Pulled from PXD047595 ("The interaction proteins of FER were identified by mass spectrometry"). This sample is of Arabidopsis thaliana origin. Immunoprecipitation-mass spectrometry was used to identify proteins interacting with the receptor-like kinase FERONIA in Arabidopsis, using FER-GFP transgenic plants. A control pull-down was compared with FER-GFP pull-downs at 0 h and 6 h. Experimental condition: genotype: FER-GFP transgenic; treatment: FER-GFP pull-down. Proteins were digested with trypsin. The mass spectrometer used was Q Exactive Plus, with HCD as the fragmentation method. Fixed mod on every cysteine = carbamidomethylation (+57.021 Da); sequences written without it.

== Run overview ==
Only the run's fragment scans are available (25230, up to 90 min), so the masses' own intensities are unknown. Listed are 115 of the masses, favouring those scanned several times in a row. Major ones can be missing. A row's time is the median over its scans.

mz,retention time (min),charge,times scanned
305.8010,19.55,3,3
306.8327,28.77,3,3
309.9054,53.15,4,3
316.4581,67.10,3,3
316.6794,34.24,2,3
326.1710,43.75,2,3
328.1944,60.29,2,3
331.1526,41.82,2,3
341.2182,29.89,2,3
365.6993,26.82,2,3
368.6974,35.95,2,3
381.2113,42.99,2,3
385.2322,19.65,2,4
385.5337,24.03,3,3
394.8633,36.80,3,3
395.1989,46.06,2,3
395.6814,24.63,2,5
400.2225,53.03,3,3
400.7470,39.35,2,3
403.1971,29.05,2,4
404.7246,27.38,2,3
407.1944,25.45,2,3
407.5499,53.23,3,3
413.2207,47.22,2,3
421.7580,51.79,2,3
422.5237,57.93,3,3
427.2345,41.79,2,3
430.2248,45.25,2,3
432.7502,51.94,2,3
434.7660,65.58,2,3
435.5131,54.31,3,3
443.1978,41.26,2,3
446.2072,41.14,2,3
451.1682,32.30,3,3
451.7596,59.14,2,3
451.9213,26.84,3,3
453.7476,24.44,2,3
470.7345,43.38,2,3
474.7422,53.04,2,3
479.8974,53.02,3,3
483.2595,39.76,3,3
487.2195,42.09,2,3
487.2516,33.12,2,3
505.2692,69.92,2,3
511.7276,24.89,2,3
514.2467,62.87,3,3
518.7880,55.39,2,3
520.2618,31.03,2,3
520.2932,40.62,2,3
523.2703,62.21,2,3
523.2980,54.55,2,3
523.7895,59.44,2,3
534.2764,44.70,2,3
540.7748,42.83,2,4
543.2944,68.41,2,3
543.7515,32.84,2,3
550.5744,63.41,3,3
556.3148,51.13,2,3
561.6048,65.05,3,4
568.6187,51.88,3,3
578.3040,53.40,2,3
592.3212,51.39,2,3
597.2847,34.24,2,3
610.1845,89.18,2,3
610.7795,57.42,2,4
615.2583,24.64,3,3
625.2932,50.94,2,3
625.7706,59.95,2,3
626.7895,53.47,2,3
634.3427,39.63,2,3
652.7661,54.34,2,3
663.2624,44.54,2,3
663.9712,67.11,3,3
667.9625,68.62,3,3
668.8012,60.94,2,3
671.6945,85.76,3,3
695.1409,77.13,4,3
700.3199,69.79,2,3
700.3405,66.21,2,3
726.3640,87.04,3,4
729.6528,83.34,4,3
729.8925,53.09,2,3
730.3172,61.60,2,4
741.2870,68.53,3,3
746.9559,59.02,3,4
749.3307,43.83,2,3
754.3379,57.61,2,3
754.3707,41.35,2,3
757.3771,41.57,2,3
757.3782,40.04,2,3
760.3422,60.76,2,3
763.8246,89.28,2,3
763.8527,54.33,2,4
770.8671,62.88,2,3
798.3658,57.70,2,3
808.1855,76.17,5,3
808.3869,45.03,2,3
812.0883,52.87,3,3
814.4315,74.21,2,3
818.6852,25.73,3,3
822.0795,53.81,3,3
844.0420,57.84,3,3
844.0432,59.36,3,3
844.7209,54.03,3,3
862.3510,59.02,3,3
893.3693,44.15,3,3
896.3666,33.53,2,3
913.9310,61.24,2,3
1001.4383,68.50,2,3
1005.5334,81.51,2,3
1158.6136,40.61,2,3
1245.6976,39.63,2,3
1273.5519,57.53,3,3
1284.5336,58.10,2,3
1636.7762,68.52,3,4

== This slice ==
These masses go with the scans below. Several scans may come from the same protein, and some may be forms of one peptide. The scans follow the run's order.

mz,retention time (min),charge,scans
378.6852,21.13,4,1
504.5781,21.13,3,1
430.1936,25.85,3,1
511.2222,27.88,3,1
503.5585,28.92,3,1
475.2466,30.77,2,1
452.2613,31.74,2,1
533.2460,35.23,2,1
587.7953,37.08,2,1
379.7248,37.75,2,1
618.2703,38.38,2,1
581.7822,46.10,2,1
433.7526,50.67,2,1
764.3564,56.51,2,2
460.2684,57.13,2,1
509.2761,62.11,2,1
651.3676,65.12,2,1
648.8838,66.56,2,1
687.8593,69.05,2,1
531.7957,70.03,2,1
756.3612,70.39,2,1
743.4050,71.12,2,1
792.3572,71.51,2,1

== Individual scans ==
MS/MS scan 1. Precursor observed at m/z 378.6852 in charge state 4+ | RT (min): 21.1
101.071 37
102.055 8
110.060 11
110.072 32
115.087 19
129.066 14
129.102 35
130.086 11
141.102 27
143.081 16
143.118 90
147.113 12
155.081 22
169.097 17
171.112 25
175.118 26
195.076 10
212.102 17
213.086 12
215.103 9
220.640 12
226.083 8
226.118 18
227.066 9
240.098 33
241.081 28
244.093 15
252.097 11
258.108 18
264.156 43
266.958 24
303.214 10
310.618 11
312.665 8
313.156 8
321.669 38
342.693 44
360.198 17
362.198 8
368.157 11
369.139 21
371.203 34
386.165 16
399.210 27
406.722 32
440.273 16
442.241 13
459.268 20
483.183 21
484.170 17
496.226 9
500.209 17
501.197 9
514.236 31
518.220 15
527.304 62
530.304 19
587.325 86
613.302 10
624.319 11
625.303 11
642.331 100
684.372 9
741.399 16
Fragment assignments: 642.331 y5, 143.118 internal-AV-CO, 527.304 y4, 264.156 y4++, 321.669 y5++, 101.071 a1, 129.102 y1-H2O, 371.203 y6++, 240.098 b2-H2O, 406.722 y7++, 110.072 immonium H, 241.081 b2-NH3, 171.112 internal-AV, 483.183 b4-H2O, 369.139 b3-NH3, 115.087 internal-AA-CO, 258.108 b2, 484.170 b4-NH3, 440.273 y3, 386.165 b3, 143.081 internal-AA, 741.399 y6, 244.093 internal-QD, 442.241 y8++, 220.640 y3++, 147.113 y1, 368.157 b3-H2O, 130.086 y1-NH3, 625.303 y5-NH3, 624.319 y5-H2O, 303.214 y2, 215.103 internal-VD, 501.197 b4, 496.226 internal-DSHR, 312.665 y5-H2O++, 102.055 immonium E, 313.156 y5-NH3++, 362.198 y6-H2O++
Leading candidate: QEQDQAAVDSHRK
Estimated probability: 0.99

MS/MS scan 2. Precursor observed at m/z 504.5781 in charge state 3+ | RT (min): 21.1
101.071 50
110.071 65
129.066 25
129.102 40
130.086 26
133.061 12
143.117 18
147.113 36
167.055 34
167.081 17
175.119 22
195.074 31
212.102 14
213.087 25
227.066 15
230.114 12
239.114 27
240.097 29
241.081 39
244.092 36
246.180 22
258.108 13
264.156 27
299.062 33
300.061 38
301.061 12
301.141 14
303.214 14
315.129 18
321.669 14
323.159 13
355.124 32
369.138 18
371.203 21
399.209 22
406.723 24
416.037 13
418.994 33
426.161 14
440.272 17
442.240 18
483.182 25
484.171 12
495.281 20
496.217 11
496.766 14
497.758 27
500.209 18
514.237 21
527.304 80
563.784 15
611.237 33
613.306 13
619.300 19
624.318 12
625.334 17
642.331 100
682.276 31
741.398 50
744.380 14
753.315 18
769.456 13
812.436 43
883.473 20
Same neutral mass as scan 1, in a different charge state and at about the same time. The peaks in common include scan 1's y4, y4++, y5, y5++, y6, y6++, y7++ and y8++.
Fragment assignments: 642.331 y5, 527.304 y4, 110.071 immonium H, 101.071 a1, 741.398 y6, 812.436 y7, 129.102 y1-H2O, 241.081 b2-NH3, 147.113 y1, 244.092 internal-QD, 611.237 b5-H2O, 682.276 b6-H2O, 240.097 b2-H2O, 264.156 y4++, 497.758 y9-NH3++, 130.086 y1-NH3, 483.182 b4-H2O, 406.723 y7++, 371.203 y6++, 883.473 y8, 619.300 y11-NH3++, 315.129 internal-DQA, 369.138 b3-NH3, 442.240 y8++, 753.315 b7-H2O, 440.272 y3, 563.784 y10++, 321.669 y5++, 303.214 y2, 258.108 b2, 230.114 a2, 624.318 y5-H2O, 484.171 b4-NH3
Leading candidate: QEQDQAAVDSHRK
Estimated probability: 0.99

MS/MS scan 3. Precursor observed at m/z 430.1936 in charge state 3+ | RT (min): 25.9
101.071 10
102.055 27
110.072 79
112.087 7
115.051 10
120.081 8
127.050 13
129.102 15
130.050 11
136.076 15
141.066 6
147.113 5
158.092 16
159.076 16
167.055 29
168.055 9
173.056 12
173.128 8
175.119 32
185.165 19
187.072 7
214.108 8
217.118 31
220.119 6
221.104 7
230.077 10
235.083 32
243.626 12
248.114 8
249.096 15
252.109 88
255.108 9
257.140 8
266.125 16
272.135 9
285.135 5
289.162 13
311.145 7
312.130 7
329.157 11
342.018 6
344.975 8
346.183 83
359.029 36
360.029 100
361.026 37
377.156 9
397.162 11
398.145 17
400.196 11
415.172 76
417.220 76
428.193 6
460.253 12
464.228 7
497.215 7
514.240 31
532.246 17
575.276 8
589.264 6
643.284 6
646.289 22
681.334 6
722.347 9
Fragment assignments: 252.109 b2, 346.183 y3, 110.072 immonium H, 417.220 y4, 415.172 b3, 175.119 y1, 235.083 b2-NH3, 514.240 b4, 102.055 immonium E, 646.289 y7, 532.246 y5, 398.145 b3-NH3, 158.092 y1-NH3, 159.076 internal-EG-CO, 136.076 immonium Y, 289.162 y2, 173.056 internal-GD, 397.162 b3-H2O, 400.196 y4-NH3, 329.157 y3-NH3, 230.077 internal-GGD, 115.051 internal-GG, 272.135 y2-NH3, 187.072 internal-EG, 497.215 b4-NH3, 112.087 immonium R-NH3, 589.264 y6, 643.284 b5
Leading candidate: NHYVEGGDAGNR
Estimated probability: 0.99

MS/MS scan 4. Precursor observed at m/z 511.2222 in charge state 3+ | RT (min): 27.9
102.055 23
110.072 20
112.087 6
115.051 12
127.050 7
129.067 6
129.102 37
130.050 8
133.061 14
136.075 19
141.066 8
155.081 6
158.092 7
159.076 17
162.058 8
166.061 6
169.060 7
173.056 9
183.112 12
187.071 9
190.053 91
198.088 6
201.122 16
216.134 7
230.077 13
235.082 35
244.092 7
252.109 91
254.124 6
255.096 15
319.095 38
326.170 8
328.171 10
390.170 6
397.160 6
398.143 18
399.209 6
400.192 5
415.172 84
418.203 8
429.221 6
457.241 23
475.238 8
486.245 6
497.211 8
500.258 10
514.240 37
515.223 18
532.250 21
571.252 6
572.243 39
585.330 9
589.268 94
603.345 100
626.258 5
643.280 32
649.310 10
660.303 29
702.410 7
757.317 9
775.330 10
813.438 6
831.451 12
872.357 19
Relative to scan 3, the neutral mass is about 243.09 Da heavier. Recurring here: that scan's b2, b3, b4 and b5. Moved by the same mass: scan 3's y1 to 418.203 (y3 here), y2 to 532.250 (y4 here), y3 to 589.268 (y5 here), y4 to 660.303 (y6 here), y5 to 775.330 (y7 here).
Fragment assignments: 589.268 y5, 252.109 b2, 415.172 b3, 572.243 y5-NH3, 514.240 b4, 235.082 b2-NH3, 643.280 b5, 660.303 y6, 102.055 immonium E, 532.250 y4, 110.072 immonium H, 136.075 immonium Y, 872.357 b8, 398.143 b3-NH3, 515.223 y4-NH3, 159.076 internal-EG-CO, 133.061 y1, 230.077 internal-GGD, 115.051 y1-H2O, 328.171 internal-GNR, 775.330 y7, 757.317 b7, 173.056 internal-GD, 187.071 internal-EG, 497.211 b4-NH3, 418.203 y3, 244.092 y2-H2O, 169.060 internal-EG-H2O, 486.245 a4, 399.209 internal-AGNR, 397.160 b3-H2O, 112.087 immonium R-NH3, 571.252 y5-H2O, 129.067 internal-AG, 400.192 y3-H2O, 626.258 b5-NH3
Leading candidate: NHYVEGGDAGNREN
Estimated probability: 0.99

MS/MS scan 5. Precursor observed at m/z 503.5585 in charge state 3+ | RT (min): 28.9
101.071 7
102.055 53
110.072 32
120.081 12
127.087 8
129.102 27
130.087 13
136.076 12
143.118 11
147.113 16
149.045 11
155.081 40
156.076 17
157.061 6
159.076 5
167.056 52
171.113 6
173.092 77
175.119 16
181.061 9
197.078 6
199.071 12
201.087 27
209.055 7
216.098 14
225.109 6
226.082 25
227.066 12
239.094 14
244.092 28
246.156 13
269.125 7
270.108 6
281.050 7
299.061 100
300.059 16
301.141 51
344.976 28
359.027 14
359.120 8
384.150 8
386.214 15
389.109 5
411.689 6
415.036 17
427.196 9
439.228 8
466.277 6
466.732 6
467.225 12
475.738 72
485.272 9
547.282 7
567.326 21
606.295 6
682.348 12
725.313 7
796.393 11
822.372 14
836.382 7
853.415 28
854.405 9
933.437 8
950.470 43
Fragment assignments: 173.092 a2, 475.738 y8++, 102.055 immonium E, 950.470 y8, 853.415 y7, 201.087 b2, 129.102 y1-H2O, 567.326 y4, 147.113 y1, 130.087 y1-NH3, 136.076 immonium Y, 467.225 y8-NH3++, 682.348 y5, 796.393 y6, 359.120 internal-NED, 933.437 y8-NH3, 384.150 internal-DPGN, 269.125 internal-PGN, 836.382 y7-NH3, 466.277 y3, 466.732 y8-H2O++, 270.108 internal-DPG
Leading candidate: AENEDPGNDTYRK
Estimated probability: 0.99

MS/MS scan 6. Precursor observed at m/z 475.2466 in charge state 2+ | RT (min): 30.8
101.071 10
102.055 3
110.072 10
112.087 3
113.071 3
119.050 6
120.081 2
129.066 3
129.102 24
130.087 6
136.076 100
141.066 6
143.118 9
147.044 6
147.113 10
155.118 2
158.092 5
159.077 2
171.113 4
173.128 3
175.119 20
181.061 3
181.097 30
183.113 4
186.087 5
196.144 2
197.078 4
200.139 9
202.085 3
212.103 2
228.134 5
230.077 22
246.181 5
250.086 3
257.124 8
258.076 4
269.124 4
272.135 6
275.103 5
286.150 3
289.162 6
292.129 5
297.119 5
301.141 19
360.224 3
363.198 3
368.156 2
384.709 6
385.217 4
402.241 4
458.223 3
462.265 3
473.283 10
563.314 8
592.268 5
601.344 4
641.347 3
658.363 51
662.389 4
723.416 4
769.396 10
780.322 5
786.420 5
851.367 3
Fragment assignments: 136.076 immonium Y, 658.363 y6, 175.119 y1, 769.396 y7-NH3, 473.283 y4, 101.071 immonium Q, 200.139 internal-LN-CO, 257.124 internal-GQA, 272.135 y2-NH3, 289.162 y2, 275.103 b2-NH3, 158.092 y1-NH3, 186.087 internal-QG, 292.129 b2, 228.134 internal-LN, 786.420 y7, 402.241 y3, 385.217 y3-NH3, 601.344 y5, 112.087 immonium R-NH3
Leading candidate: YQGQALNR
Estimated probability: 0.99

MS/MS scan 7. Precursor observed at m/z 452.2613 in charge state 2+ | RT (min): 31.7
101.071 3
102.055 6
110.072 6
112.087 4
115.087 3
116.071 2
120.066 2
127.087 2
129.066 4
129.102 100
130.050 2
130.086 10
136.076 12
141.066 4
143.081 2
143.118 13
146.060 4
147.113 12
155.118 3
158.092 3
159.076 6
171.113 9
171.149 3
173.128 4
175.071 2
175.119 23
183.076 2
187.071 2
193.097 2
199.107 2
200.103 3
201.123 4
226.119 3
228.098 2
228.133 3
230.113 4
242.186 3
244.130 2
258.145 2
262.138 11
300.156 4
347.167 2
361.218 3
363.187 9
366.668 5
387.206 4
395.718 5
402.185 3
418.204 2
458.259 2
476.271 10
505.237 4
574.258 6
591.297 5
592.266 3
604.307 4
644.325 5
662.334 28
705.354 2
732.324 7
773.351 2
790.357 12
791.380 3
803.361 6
Fragment assignments: 129.102 y1-H2O, 662.334 y6, 147.113 y1, 262.138 y2, 130.086 y1-NH3, 476.271 y4, 363.187 y3, 395.718 y7++, 591.297 y5, 644.325 y6-H2O, 300.156 internal-ADL, 387.206 y7-NH3++, 242.186 b2, 244.130 y2-H2O, 458.259 y4-H2O
Leading candidate: LKADLTDK
Estimated probability: 0.99

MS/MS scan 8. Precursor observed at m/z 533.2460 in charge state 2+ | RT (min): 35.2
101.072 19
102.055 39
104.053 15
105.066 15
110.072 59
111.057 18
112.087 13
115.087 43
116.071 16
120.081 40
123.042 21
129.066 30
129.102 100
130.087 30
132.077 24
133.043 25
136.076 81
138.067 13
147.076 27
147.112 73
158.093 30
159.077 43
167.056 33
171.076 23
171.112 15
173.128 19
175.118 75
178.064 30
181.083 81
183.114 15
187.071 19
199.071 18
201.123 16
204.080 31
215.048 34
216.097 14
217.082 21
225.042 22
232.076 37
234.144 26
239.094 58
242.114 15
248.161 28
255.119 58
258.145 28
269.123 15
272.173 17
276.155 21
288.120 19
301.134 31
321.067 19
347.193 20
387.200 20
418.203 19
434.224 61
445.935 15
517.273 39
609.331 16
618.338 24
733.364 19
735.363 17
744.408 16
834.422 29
Fragment assignments: 129.102 y1-H2O, 147.112 y1, 434.224 y4, 102.055 immonium E, 232.076 b2, 204.080 a2, 130.087 y1-NH3, 834.422 y8, 258.145 y2-H2O, 133.043 immonium C(cam), 618.338 y6, 276.155 y2, 347.193 y3, 733.364 y7
Leading candidate: ACTDALSAEK
Estimated probability: 0.99

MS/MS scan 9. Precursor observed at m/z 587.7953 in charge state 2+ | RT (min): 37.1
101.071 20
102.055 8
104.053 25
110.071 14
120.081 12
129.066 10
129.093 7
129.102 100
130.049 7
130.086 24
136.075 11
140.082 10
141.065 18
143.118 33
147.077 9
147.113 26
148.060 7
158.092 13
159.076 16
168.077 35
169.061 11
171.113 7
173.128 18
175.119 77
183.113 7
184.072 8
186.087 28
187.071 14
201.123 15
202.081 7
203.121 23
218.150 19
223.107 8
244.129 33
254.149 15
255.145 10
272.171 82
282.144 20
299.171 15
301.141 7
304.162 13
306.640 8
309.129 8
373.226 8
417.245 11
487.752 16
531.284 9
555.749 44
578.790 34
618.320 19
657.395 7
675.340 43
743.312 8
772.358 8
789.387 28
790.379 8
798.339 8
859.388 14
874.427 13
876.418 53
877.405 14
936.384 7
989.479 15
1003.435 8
Fragment assignments: 175.119 y1, 876.418 y8, 675.340 y6, 168.077 b2-H2O, 578.790 precursor-H2O++, 789.387 y7, 186.087 b2, 101.071 a1, 282.144 b3-NH3, 618.320 y5, 299.171 b3, 859.388 y8-NH3, 158.092 a2, 304.162 y2, 417.245 y3, 169.061 b2-NH3, 531.284 y4, 772.358 y7-NH3, 102.055 immonium E
Leading candidate: QGLSNGSNIER
Estimated probability: 0.99

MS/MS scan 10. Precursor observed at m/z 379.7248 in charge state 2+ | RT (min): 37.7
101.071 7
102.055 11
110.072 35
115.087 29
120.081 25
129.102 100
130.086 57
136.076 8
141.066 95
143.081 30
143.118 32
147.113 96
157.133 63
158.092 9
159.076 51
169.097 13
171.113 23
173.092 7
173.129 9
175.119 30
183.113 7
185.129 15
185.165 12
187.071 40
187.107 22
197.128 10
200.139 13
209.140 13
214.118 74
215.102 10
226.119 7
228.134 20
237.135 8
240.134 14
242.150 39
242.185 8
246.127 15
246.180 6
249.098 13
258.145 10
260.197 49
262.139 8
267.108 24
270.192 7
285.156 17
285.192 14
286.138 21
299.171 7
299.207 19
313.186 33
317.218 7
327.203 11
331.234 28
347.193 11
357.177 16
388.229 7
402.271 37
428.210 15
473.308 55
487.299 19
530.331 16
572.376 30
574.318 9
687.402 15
Fragment assignments: 129.102 y1-H2O, 147.113 y1, 214.118 internal-AAA, 130.086 y1-NH3, 473.308 y5, 159.076 a2, 260.197 y2, 187.071 b2, 242.150 internal-VAA, 402.271 y4, 313.186 internal-VAAA, 572.376 y6, 331.234 y3, 286.138 b3, 357.177 b4, 428.210 b5, 687.402 y7, 327.203 internal-AAAI, 258.145 a3, 242.185 y2-H2O
Leading candidate: ADVAAAIK
Estimated probability: 0.99

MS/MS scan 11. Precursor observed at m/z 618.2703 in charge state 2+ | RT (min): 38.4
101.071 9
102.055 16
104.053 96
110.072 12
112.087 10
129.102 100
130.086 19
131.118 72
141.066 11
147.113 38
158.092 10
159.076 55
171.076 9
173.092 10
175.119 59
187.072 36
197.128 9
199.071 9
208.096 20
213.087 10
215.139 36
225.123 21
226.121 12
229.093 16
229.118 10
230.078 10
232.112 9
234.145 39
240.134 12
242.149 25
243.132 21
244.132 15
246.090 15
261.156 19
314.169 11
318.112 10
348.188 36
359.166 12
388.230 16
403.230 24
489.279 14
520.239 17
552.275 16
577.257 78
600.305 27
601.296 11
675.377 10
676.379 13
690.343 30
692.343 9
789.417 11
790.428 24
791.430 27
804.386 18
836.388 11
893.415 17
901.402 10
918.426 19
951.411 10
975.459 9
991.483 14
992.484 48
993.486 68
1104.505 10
Fragment assignments: 129.102 y1-H2O, 104.053 immonium M, 577.257 y6, 159.076 a2, 147.113 y1, 187.072 b2, 348.188 y3, 690.343 y7, 261.156 y2, 918.426 y9, 130.086 y1-NH3, 804.386 y8, 520.239 y5, 244.132 y2-NH3, 230.078 internal-GGD, 318.112 b3, 901.402 y9-NH3
Leading candidate: DAMNNLGGDSNK
Estimated probability: 0.99

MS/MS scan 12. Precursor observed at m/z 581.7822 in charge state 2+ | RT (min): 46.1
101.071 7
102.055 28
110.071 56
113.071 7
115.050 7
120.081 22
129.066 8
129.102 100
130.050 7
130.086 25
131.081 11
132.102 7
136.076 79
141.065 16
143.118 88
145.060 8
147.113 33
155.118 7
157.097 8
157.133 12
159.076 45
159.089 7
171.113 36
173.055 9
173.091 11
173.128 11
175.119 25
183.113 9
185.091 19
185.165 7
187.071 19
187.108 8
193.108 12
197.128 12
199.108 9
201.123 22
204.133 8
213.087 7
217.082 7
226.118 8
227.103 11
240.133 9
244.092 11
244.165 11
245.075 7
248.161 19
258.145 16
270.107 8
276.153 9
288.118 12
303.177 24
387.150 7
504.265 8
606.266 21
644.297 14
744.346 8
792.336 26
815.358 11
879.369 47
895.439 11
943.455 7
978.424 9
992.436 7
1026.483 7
Fragment assignments: 129.102 y1-H2O, 143.118 a2, 879.369 y9, 171.113 b2, 147.113 y1, 102.055 immonium E, 792.336 y8, 130.086 y1-NH3, 606.266 y6, 248.161 y2, 258.145 internal-LSG, 244.092 internal-GEG, 240.133 internal-LSG-H2O
Leading candidate: GILSGEGGDETK
Estimated probability: 0.99

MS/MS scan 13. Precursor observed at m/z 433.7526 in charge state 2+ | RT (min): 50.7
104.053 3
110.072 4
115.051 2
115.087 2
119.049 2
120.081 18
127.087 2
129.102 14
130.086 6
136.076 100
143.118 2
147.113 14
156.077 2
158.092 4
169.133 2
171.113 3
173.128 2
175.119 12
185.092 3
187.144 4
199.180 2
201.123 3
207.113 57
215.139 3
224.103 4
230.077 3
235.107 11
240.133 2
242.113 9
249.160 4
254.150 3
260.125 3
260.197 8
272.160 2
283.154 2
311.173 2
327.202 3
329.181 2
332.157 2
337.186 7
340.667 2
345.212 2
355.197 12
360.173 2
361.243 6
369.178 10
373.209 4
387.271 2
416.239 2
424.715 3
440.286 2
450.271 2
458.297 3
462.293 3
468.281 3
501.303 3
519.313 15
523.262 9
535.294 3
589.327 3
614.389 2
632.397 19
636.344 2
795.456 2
Fragment assignments: 136.076 immonium Y, 207.113 a2, 632.397 y6, 519.313 y5, 129.102 y1-H2O, 147.113 y1, 235.107 b2, 242.113 internal-GTT-H2O, 260.197 y2, 130.086 y1-NH3, 361.243 y3, 187.144 internal-TI-CO, 373.209 internal-LGTT, 501.303 y5-H2O, 171.113 internal-LG, 260.125 internal-GTT, 254.150 internal-LGT-H2O, 462.293 y4, 215.139 internal-TI, 614.389 y6-H2O, 143.118 internal-LG-CO, 795.456 y7, 272.160 internal-LGT
Leading candidate: AYLGTTIK
Estimated probability: 0.99

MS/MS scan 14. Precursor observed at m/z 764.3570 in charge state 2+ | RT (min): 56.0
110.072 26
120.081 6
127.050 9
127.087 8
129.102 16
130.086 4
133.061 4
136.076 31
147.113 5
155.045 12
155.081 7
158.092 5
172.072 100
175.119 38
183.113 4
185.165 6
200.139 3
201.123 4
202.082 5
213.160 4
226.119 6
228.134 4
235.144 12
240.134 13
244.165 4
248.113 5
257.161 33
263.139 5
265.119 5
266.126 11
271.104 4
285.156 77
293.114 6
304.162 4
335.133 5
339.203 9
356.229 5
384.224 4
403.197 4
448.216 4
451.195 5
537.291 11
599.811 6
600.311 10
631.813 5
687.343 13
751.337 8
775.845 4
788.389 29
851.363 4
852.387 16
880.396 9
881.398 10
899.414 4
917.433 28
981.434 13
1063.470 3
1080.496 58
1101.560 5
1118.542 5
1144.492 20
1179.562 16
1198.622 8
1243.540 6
Fragment assignments: 172.072 b2, 285.156 b3, 1080.496 y9-CH4SO, 175.119 y1, 257.161 a3, 136.076 immonium Y, 788.389 y7-CH4SO, 917.433 y8-CH4SO, 1144.492 y9, 1179.562 y10-CH4SO, 852.387 y7, 687.343 y6-CH4SO, 981.434 y8, 155.045 b2-NH3, 235.144 internal-VY-CO, 600.311 y5-CH4SO, 751.337 y6, 185.165 internal-IV-CO, 293.114 internal-YE, 451.195 y3, 202.082 internal-SN, 265.119 internal-YE-CO, 158.092 y1-NH3, 356.229 a4, 263.139 internal-VY, 213.160 internal-IV, 304.162 y2, 384.224 b4, 228.134 internal-NI, 200.139 internal-NI-CO
Leading candidate: GNIVYETSNVM[+15.9949]ER
Estimated probability: 0.99

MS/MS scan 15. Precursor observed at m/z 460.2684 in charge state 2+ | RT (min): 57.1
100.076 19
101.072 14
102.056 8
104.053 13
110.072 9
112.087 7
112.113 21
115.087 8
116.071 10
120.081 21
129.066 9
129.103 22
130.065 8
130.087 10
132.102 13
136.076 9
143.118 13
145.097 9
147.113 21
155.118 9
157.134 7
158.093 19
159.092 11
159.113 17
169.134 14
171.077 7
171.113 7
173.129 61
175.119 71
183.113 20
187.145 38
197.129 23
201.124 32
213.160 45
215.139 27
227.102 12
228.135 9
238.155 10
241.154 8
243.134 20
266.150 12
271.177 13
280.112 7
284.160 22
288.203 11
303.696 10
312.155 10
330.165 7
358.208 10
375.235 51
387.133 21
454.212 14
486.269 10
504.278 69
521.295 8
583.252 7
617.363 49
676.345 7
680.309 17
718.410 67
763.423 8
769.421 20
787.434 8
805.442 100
Fragment assignments: 805.442 y7, 175.119 y1, 504.278 y4, 718.410 y6, 173.129 a2, 375.235 y3, 617.363 y5, 187.145 internal-TL-CO, 201.124 b2, 215.139 internal-TL, 197.129 internal-TL-H2O, 284.160 b3-H2O, 243.134 internal-LE, 183.113 b2-H2O, 158.093 y1-NH3, 271.177 y2-NH3, 288.203 y2, 312.155 internal-LES-H2O, 486.269 y4-H2O, 358.208 y3-NH3, 787.434 y7-H2O, 102.056 immonium E, 112.087 immonium R-NH3, 330.165 internal-LES
Leading candidate: ISTLESLR selected as M+1
Estimated probability: 0.50
Close rivals: ISTLESIR selected as M+1 (0.50)
Mass alone cannot separate the I and L versions.

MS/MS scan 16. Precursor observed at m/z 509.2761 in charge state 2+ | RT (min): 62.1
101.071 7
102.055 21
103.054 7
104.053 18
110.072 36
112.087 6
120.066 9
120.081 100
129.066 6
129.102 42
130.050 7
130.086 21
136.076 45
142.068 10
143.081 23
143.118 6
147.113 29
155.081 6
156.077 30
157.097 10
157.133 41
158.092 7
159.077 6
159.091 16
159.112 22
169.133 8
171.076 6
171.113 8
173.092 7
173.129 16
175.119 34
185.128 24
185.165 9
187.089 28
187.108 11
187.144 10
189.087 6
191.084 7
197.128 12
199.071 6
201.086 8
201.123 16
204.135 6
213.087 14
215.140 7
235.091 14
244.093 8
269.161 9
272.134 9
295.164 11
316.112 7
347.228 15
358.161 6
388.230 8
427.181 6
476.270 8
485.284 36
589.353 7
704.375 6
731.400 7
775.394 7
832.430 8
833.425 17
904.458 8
Fragment assignments: 129.102 y1-H2O, 157.133 a2, 147.113 y1, 185.128 b2, 130.086 y1-NH3, 102.055 immonium E, 833.425 y7, 347.228 y3, 476.270 y4, 904.458 y8, 589.353 y5, 704.375 y6
Leading candidate: LAEDIESLK
Estimated probability: 0.99

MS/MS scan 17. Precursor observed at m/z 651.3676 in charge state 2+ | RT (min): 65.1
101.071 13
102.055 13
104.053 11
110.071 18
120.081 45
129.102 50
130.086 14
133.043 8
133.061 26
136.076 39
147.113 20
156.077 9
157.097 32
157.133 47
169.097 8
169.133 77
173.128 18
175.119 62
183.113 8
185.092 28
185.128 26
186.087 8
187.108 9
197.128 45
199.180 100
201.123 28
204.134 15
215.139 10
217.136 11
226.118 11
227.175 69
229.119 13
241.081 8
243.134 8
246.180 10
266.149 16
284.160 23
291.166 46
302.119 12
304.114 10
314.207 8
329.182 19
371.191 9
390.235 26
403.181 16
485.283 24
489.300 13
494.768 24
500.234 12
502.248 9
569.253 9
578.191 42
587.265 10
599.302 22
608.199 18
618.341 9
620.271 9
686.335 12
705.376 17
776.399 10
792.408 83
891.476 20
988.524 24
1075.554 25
Fragment assignments: 199.180 a2, 792.408 y8, 227.175 b2, 129.102 y1-H2O, 291.166 y3, 390.235 y4, 1075.554 y11, 988.524 y10, 494.768 y10++, 284.160 internal-SPV, 599.302 internal-PVSSEV, 891.476 y9, 147.113 y1, 705.376 y7, 403.181 internal-VSSE, 266.149 internal-SPV-H2O, 204.134 y2, 130.086 y1-NH3, 489.300 y5, 102.055 immonium E, 500.234 internal-PVSSE, 304.114 internal-SSE, 187.108 y2-NH3, 618.341 y6, 371.191 internal-SPVS, 314.207 b3
Leading candidate: ILSPVSSEVVSGK
Estimated probability: 0.99

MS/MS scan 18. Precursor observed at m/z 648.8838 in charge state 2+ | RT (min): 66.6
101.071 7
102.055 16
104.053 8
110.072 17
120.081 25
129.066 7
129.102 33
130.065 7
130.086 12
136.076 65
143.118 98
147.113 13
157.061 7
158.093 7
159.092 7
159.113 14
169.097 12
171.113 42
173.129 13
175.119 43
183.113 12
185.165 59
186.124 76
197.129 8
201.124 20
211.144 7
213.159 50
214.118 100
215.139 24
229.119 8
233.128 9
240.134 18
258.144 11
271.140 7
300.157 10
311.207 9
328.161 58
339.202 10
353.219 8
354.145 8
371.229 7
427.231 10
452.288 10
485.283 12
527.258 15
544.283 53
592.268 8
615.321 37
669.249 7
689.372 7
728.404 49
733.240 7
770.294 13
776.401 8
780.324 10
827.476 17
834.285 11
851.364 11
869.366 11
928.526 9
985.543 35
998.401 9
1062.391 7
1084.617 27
Fragment assignments: 185.165 a2, 544.283 y5, 213.159 b2, 728.404 y7, 175.119 y1, 615.321 y6, 985.543 y10, 1084.617 y11, 240.134 internal-VGT-H2O, 827.476 y8, 527.258 y5-NH3, 258.144 internal-VGT, 452.288 b5-H2O, 339.202 internal-LAPG, 928.526 y9, 371.229 internal-GTVL, 101.071 immonium Q, 158.093 y1-NH3
Leading candidate: IVVGTVLAPGSQR
Estimated probability: 0.70
Close rivals: IVVGTVIAPGSQR (0.25)
Mass alone cannot separate the I and L versions.

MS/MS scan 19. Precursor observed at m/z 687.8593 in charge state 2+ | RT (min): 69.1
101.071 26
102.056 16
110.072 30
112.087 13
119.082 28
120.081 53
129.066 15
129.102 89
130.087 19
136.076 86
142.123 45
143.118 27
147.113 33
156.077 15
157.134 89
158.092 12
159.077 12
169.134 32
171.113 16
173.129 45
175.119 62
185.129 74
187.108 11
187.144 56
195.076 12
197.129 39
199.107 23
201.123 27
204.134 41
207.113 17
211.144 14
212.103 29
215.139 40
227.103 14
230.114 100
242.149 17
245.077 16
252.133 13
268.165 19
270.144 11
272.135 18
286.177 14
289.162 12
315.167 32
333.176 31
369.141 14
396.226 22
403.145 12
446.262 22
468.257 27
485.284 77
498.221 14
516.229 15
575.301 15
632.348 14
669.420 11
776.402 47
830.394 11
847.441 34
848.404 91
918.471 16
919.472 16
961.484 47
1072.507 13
Fragment assignments: 848.404 y8, 157.134 a2, 129.102 y1-H2O, 185.129 b2, 961.484 y9, 204.134 y2, 147.113 y1, 315.167 y3-H2O, 333.176 y3, 101.071 immonium Q, 396.226 b4-H2O, 446.262 y4, 130.087 y1-NH3, 268.165 b3-H2O, 102.056 immonium E, 575.301 y5, 286.177 b3, 1072.507 y10-NH3, 403.145 internal-GTDE, 187.108 y2-NH3, 830.394 y8-H2O
Leading candidate: ALTQIGTDELEGK
Estimated probability: 0.99

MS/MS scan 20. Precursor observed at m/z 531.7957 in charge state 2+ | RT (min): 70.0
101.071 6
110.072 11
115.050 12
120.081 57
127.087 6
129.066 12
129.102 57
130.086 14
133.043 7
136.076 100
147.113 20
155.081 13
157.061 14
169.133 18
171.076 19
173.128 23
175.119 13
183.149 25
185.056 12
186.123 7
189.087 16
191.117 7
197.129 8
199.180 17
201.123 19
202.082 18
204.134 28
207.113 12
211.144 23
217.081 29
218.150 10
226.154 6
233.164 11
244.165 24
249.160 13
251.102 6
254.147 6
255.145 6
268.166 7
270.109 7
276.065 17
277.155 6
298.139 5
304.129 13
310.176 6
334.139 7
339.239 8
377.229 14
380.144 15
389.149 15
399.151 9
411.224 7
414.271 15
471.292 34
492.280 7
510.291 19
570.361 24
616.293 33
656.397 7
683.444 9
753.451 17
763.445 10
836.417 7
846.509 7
Fragment assignments: 136.076 immonium Y, 129.102 y1-H2O, 244.165 y2, 147.113 y1, 199.180 a2, 130.086 y1-NH3, 836.417 y7, 226.154 y2-H2O
Leading candidate: ILDLSYNPK
Estimated probability: 0.90

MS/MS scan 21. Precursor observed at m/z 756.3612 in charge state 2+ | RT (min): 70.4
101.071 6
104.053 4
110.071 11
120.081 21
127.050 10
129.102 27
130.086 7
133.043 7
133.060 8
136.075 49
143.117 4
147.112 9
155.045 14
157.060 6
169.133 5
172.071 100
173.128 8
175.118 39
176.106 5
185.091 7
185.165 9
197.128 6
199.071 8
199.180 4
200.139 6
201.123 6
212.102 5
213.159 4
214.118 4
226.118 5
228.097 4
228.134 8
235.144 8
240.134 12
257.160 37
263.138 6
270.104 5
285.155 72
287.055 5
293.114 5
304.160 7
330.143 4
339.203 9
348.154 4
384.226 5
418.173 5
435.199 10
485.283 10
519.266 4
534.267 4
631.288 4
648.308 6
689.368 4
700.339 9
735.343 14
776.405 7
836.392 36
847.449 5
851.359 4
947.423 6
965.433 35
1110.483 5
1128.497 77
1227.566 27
Compared with scan 14, the neutral mass is about 15.99 Da lighter. Shared peaks include that scan's b2, b3, b4, y1 and y2. Moved by the same mass: scan 14's y3 to 435.199, y6 to 735.343, y7 to 836.392, y8 to 965.433, y9 to 1128.497.
Fragment assignments: 172.071 b2, 1128.497 y9, 285.155 b3, 136.075 immonium Y, 175.118 y1, 257.160 a3, 836.392 y7, 965.433 y8, 1227.566 y10, 155.045 b2-NH3, 735.343 y6, 435.199 y3, 185.165 internal-IV-CO, 235.144 internal-VY-CO, 228.134 internal-NI, 304.160 y2, 263.138 internal-VY, 648.308 y5, 200.139 internal-NI-CO, 947.423 y8-H2O, 384.226 b4, 293.114 internal-YE, 1110.483 y9-H2O, 418.173 y3-NH3, 214.118 internal-NV, 213.159 internal-IV, 534.267 y4, 631.288 y5-NH3, 104.053 immonium M
Leading candidate: GNIVYETSNVMER
Estimated probability: 0.99

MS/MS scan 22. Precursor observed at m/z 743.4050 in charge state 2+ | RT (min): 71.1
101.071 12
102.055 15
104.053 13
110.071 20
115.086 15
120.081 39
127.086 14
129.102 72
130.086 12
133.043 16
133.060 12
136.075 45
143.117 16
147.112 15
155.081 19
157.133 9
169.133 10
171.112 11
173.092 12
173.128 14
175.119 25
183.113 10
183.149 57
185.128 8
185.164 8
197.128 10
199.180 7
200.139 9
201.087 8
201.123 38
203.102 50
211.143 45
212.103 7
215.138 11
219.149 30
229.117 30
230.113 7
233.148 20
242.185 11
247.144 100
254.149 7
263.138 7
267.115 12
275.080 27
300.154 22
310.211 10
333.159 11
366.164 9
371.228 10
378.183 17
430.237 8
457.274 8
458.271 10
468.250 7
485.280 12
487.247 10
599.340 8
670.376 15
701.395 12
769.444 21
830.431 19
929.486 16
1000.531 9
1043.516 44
Fragment assignments: 1043.516 b9, 769.444 b7, 233.148 y2, 133.043 immonium C(cam), 670.376 b6, 102.055 y1-H2O, 215.138 y2-H2O, 242.185 b2, 371.228 b3, 599.340 b5
Leading candidate: LKEVEAVCNPIIT
Estimated probability: 0.90

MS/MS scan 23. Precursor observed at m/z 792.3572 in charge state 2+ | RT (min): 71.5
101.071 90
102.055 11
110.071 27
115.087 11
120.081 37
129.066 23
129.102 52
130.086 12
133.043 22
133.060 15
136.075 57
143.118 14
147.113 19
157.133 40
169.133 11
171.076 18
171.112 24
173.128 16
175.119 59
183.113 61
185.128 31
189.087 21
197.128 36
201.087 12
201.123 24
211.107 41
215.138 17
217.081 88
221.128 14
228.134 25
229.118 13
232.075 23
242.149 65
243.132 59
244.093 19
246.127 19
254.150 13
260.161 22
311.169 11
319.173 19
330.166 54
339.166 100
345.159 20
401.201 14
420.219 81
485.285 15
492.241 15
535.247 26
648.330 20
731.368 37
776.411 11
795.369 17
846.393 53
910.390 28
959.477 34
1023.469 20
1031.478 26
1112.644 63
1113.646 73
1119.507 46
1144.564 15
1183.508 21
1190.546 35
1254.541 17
Fragment assignments: 217.081 b2, 420.219 y4, 175.119 y1, 330.166 b3, 846.393 y8-CH4SO, 1119.507 y10-CH4SO, 731.368 y7-CH4SO, 1190.546 y11-CH4SO, 959.477 y9-CH4SO, 910.390 y8, 535.247 y5, 133.043 immonium C(cam), 1183.508 y10, 189.087 a2, 1023.469 y9, 648.330 y6, 345.159 internal-IAC, 319.173 y3, 795.369 y7, 1254.541 y11, 401.201 b4
Leading candidate: TDIACLDM[+15.9949]LDTGSR
Estimated probability: 0.99

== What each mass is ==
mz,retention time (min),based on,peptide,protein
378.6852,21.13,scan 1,QEQDQAAVDSHRK,PED1
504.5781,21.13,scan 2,QEQDQAAVDSHRK,PED1
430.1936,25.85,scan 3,NHYVEGGDAGNR,RPL7C (or a close relative)
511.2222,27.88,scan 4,NHYVEGGDAGNREN,RPL7C (or a close relative)
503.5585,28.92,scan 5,AENEDPGNDTYRK,TOM20-2
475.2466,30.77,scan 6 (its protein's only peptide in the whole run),YQGQALNR,ACR12 (rests on one peptide)
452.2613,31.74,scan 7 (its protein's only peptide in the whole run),LKADLTDK,TOM40-1 (rests on one peptide)
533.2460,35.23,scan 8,ACTDALSAEK,PFP-ALPHA1
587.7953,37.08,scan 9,QGLSNGSNIER,At5g24010
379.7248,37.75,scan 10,ADVAAAIK,PED1 (or a close relative)
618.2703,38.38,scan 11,DAMNNLGGDSNK,ACO1
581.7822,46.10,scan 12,GILSGEGGDETK,BIP2 (or a close relative)
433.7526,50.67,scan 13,AYLGTTIK,HSP70-3
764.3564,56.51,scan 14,GNIVYETSNVM[+15.9949]ER,At4g31480 (or a close relative)
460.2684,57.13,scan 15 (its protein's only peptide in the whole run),ISTLESLR selected as M+1 (I or L uncertain),hypothetical protein (A0A5S9YDZ0) (rests on one peptide)
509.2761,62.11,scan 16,LAEDIESLK,CURT1A
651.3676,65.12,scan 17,ILSPVSSEVVSGK,At5g24010
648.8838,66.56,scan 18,IVVGTVLAPGSQR (I or L uncertain),PED1 (or a close relative)
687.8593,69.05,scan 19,ALTQIGTDELEGK,VIPP1
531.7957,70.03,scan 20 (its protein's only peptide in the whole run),ILDLSYNPK,HPCA1 (rests on one peptide)
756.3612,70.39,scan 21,GNIVYETSNVMER,At4g31480 (or a close relative)
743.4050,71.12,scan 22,LKEVEAVCNPIIT,BIP2 (or a close relative)
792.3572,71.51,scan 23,TDIACLDM[+15.9949]LDTGSR,hypothetical protein (A0A384LEC5)

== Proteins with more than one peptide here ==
- Scans 1, 2, 10 and 18: 3 peptides of 3-ketoacyl-CoA thiolase 2, peroxisomal (PED1, Q56WD9). These scans cover residues 100-112, 146-153 and 212-224 of its 462 residues. 2 of the peptides could also come from a close relative.
- Scans 3 and 4: 2 peptides of Large ribosomal subunit protein uL30x (RPL7C, P60039). These scans cover residues 219-232 of its 242 residues. Each could also come from a close relative.
- Scans 9 and 17: 2 peptides of Probable receptor-like protein kinase At5g24010 (At5g24010, Q9FLW0). These scans cover residues 392-404 and 789-799 of its 824 residues.
- Scans 12 and 22: 2 peptides of Heat shock 70 kDa protein BIP2 (BIP2, Q39043). These scans cover residues 409-420 and 628-640 of its 668 residues. Each could also come from a close relative.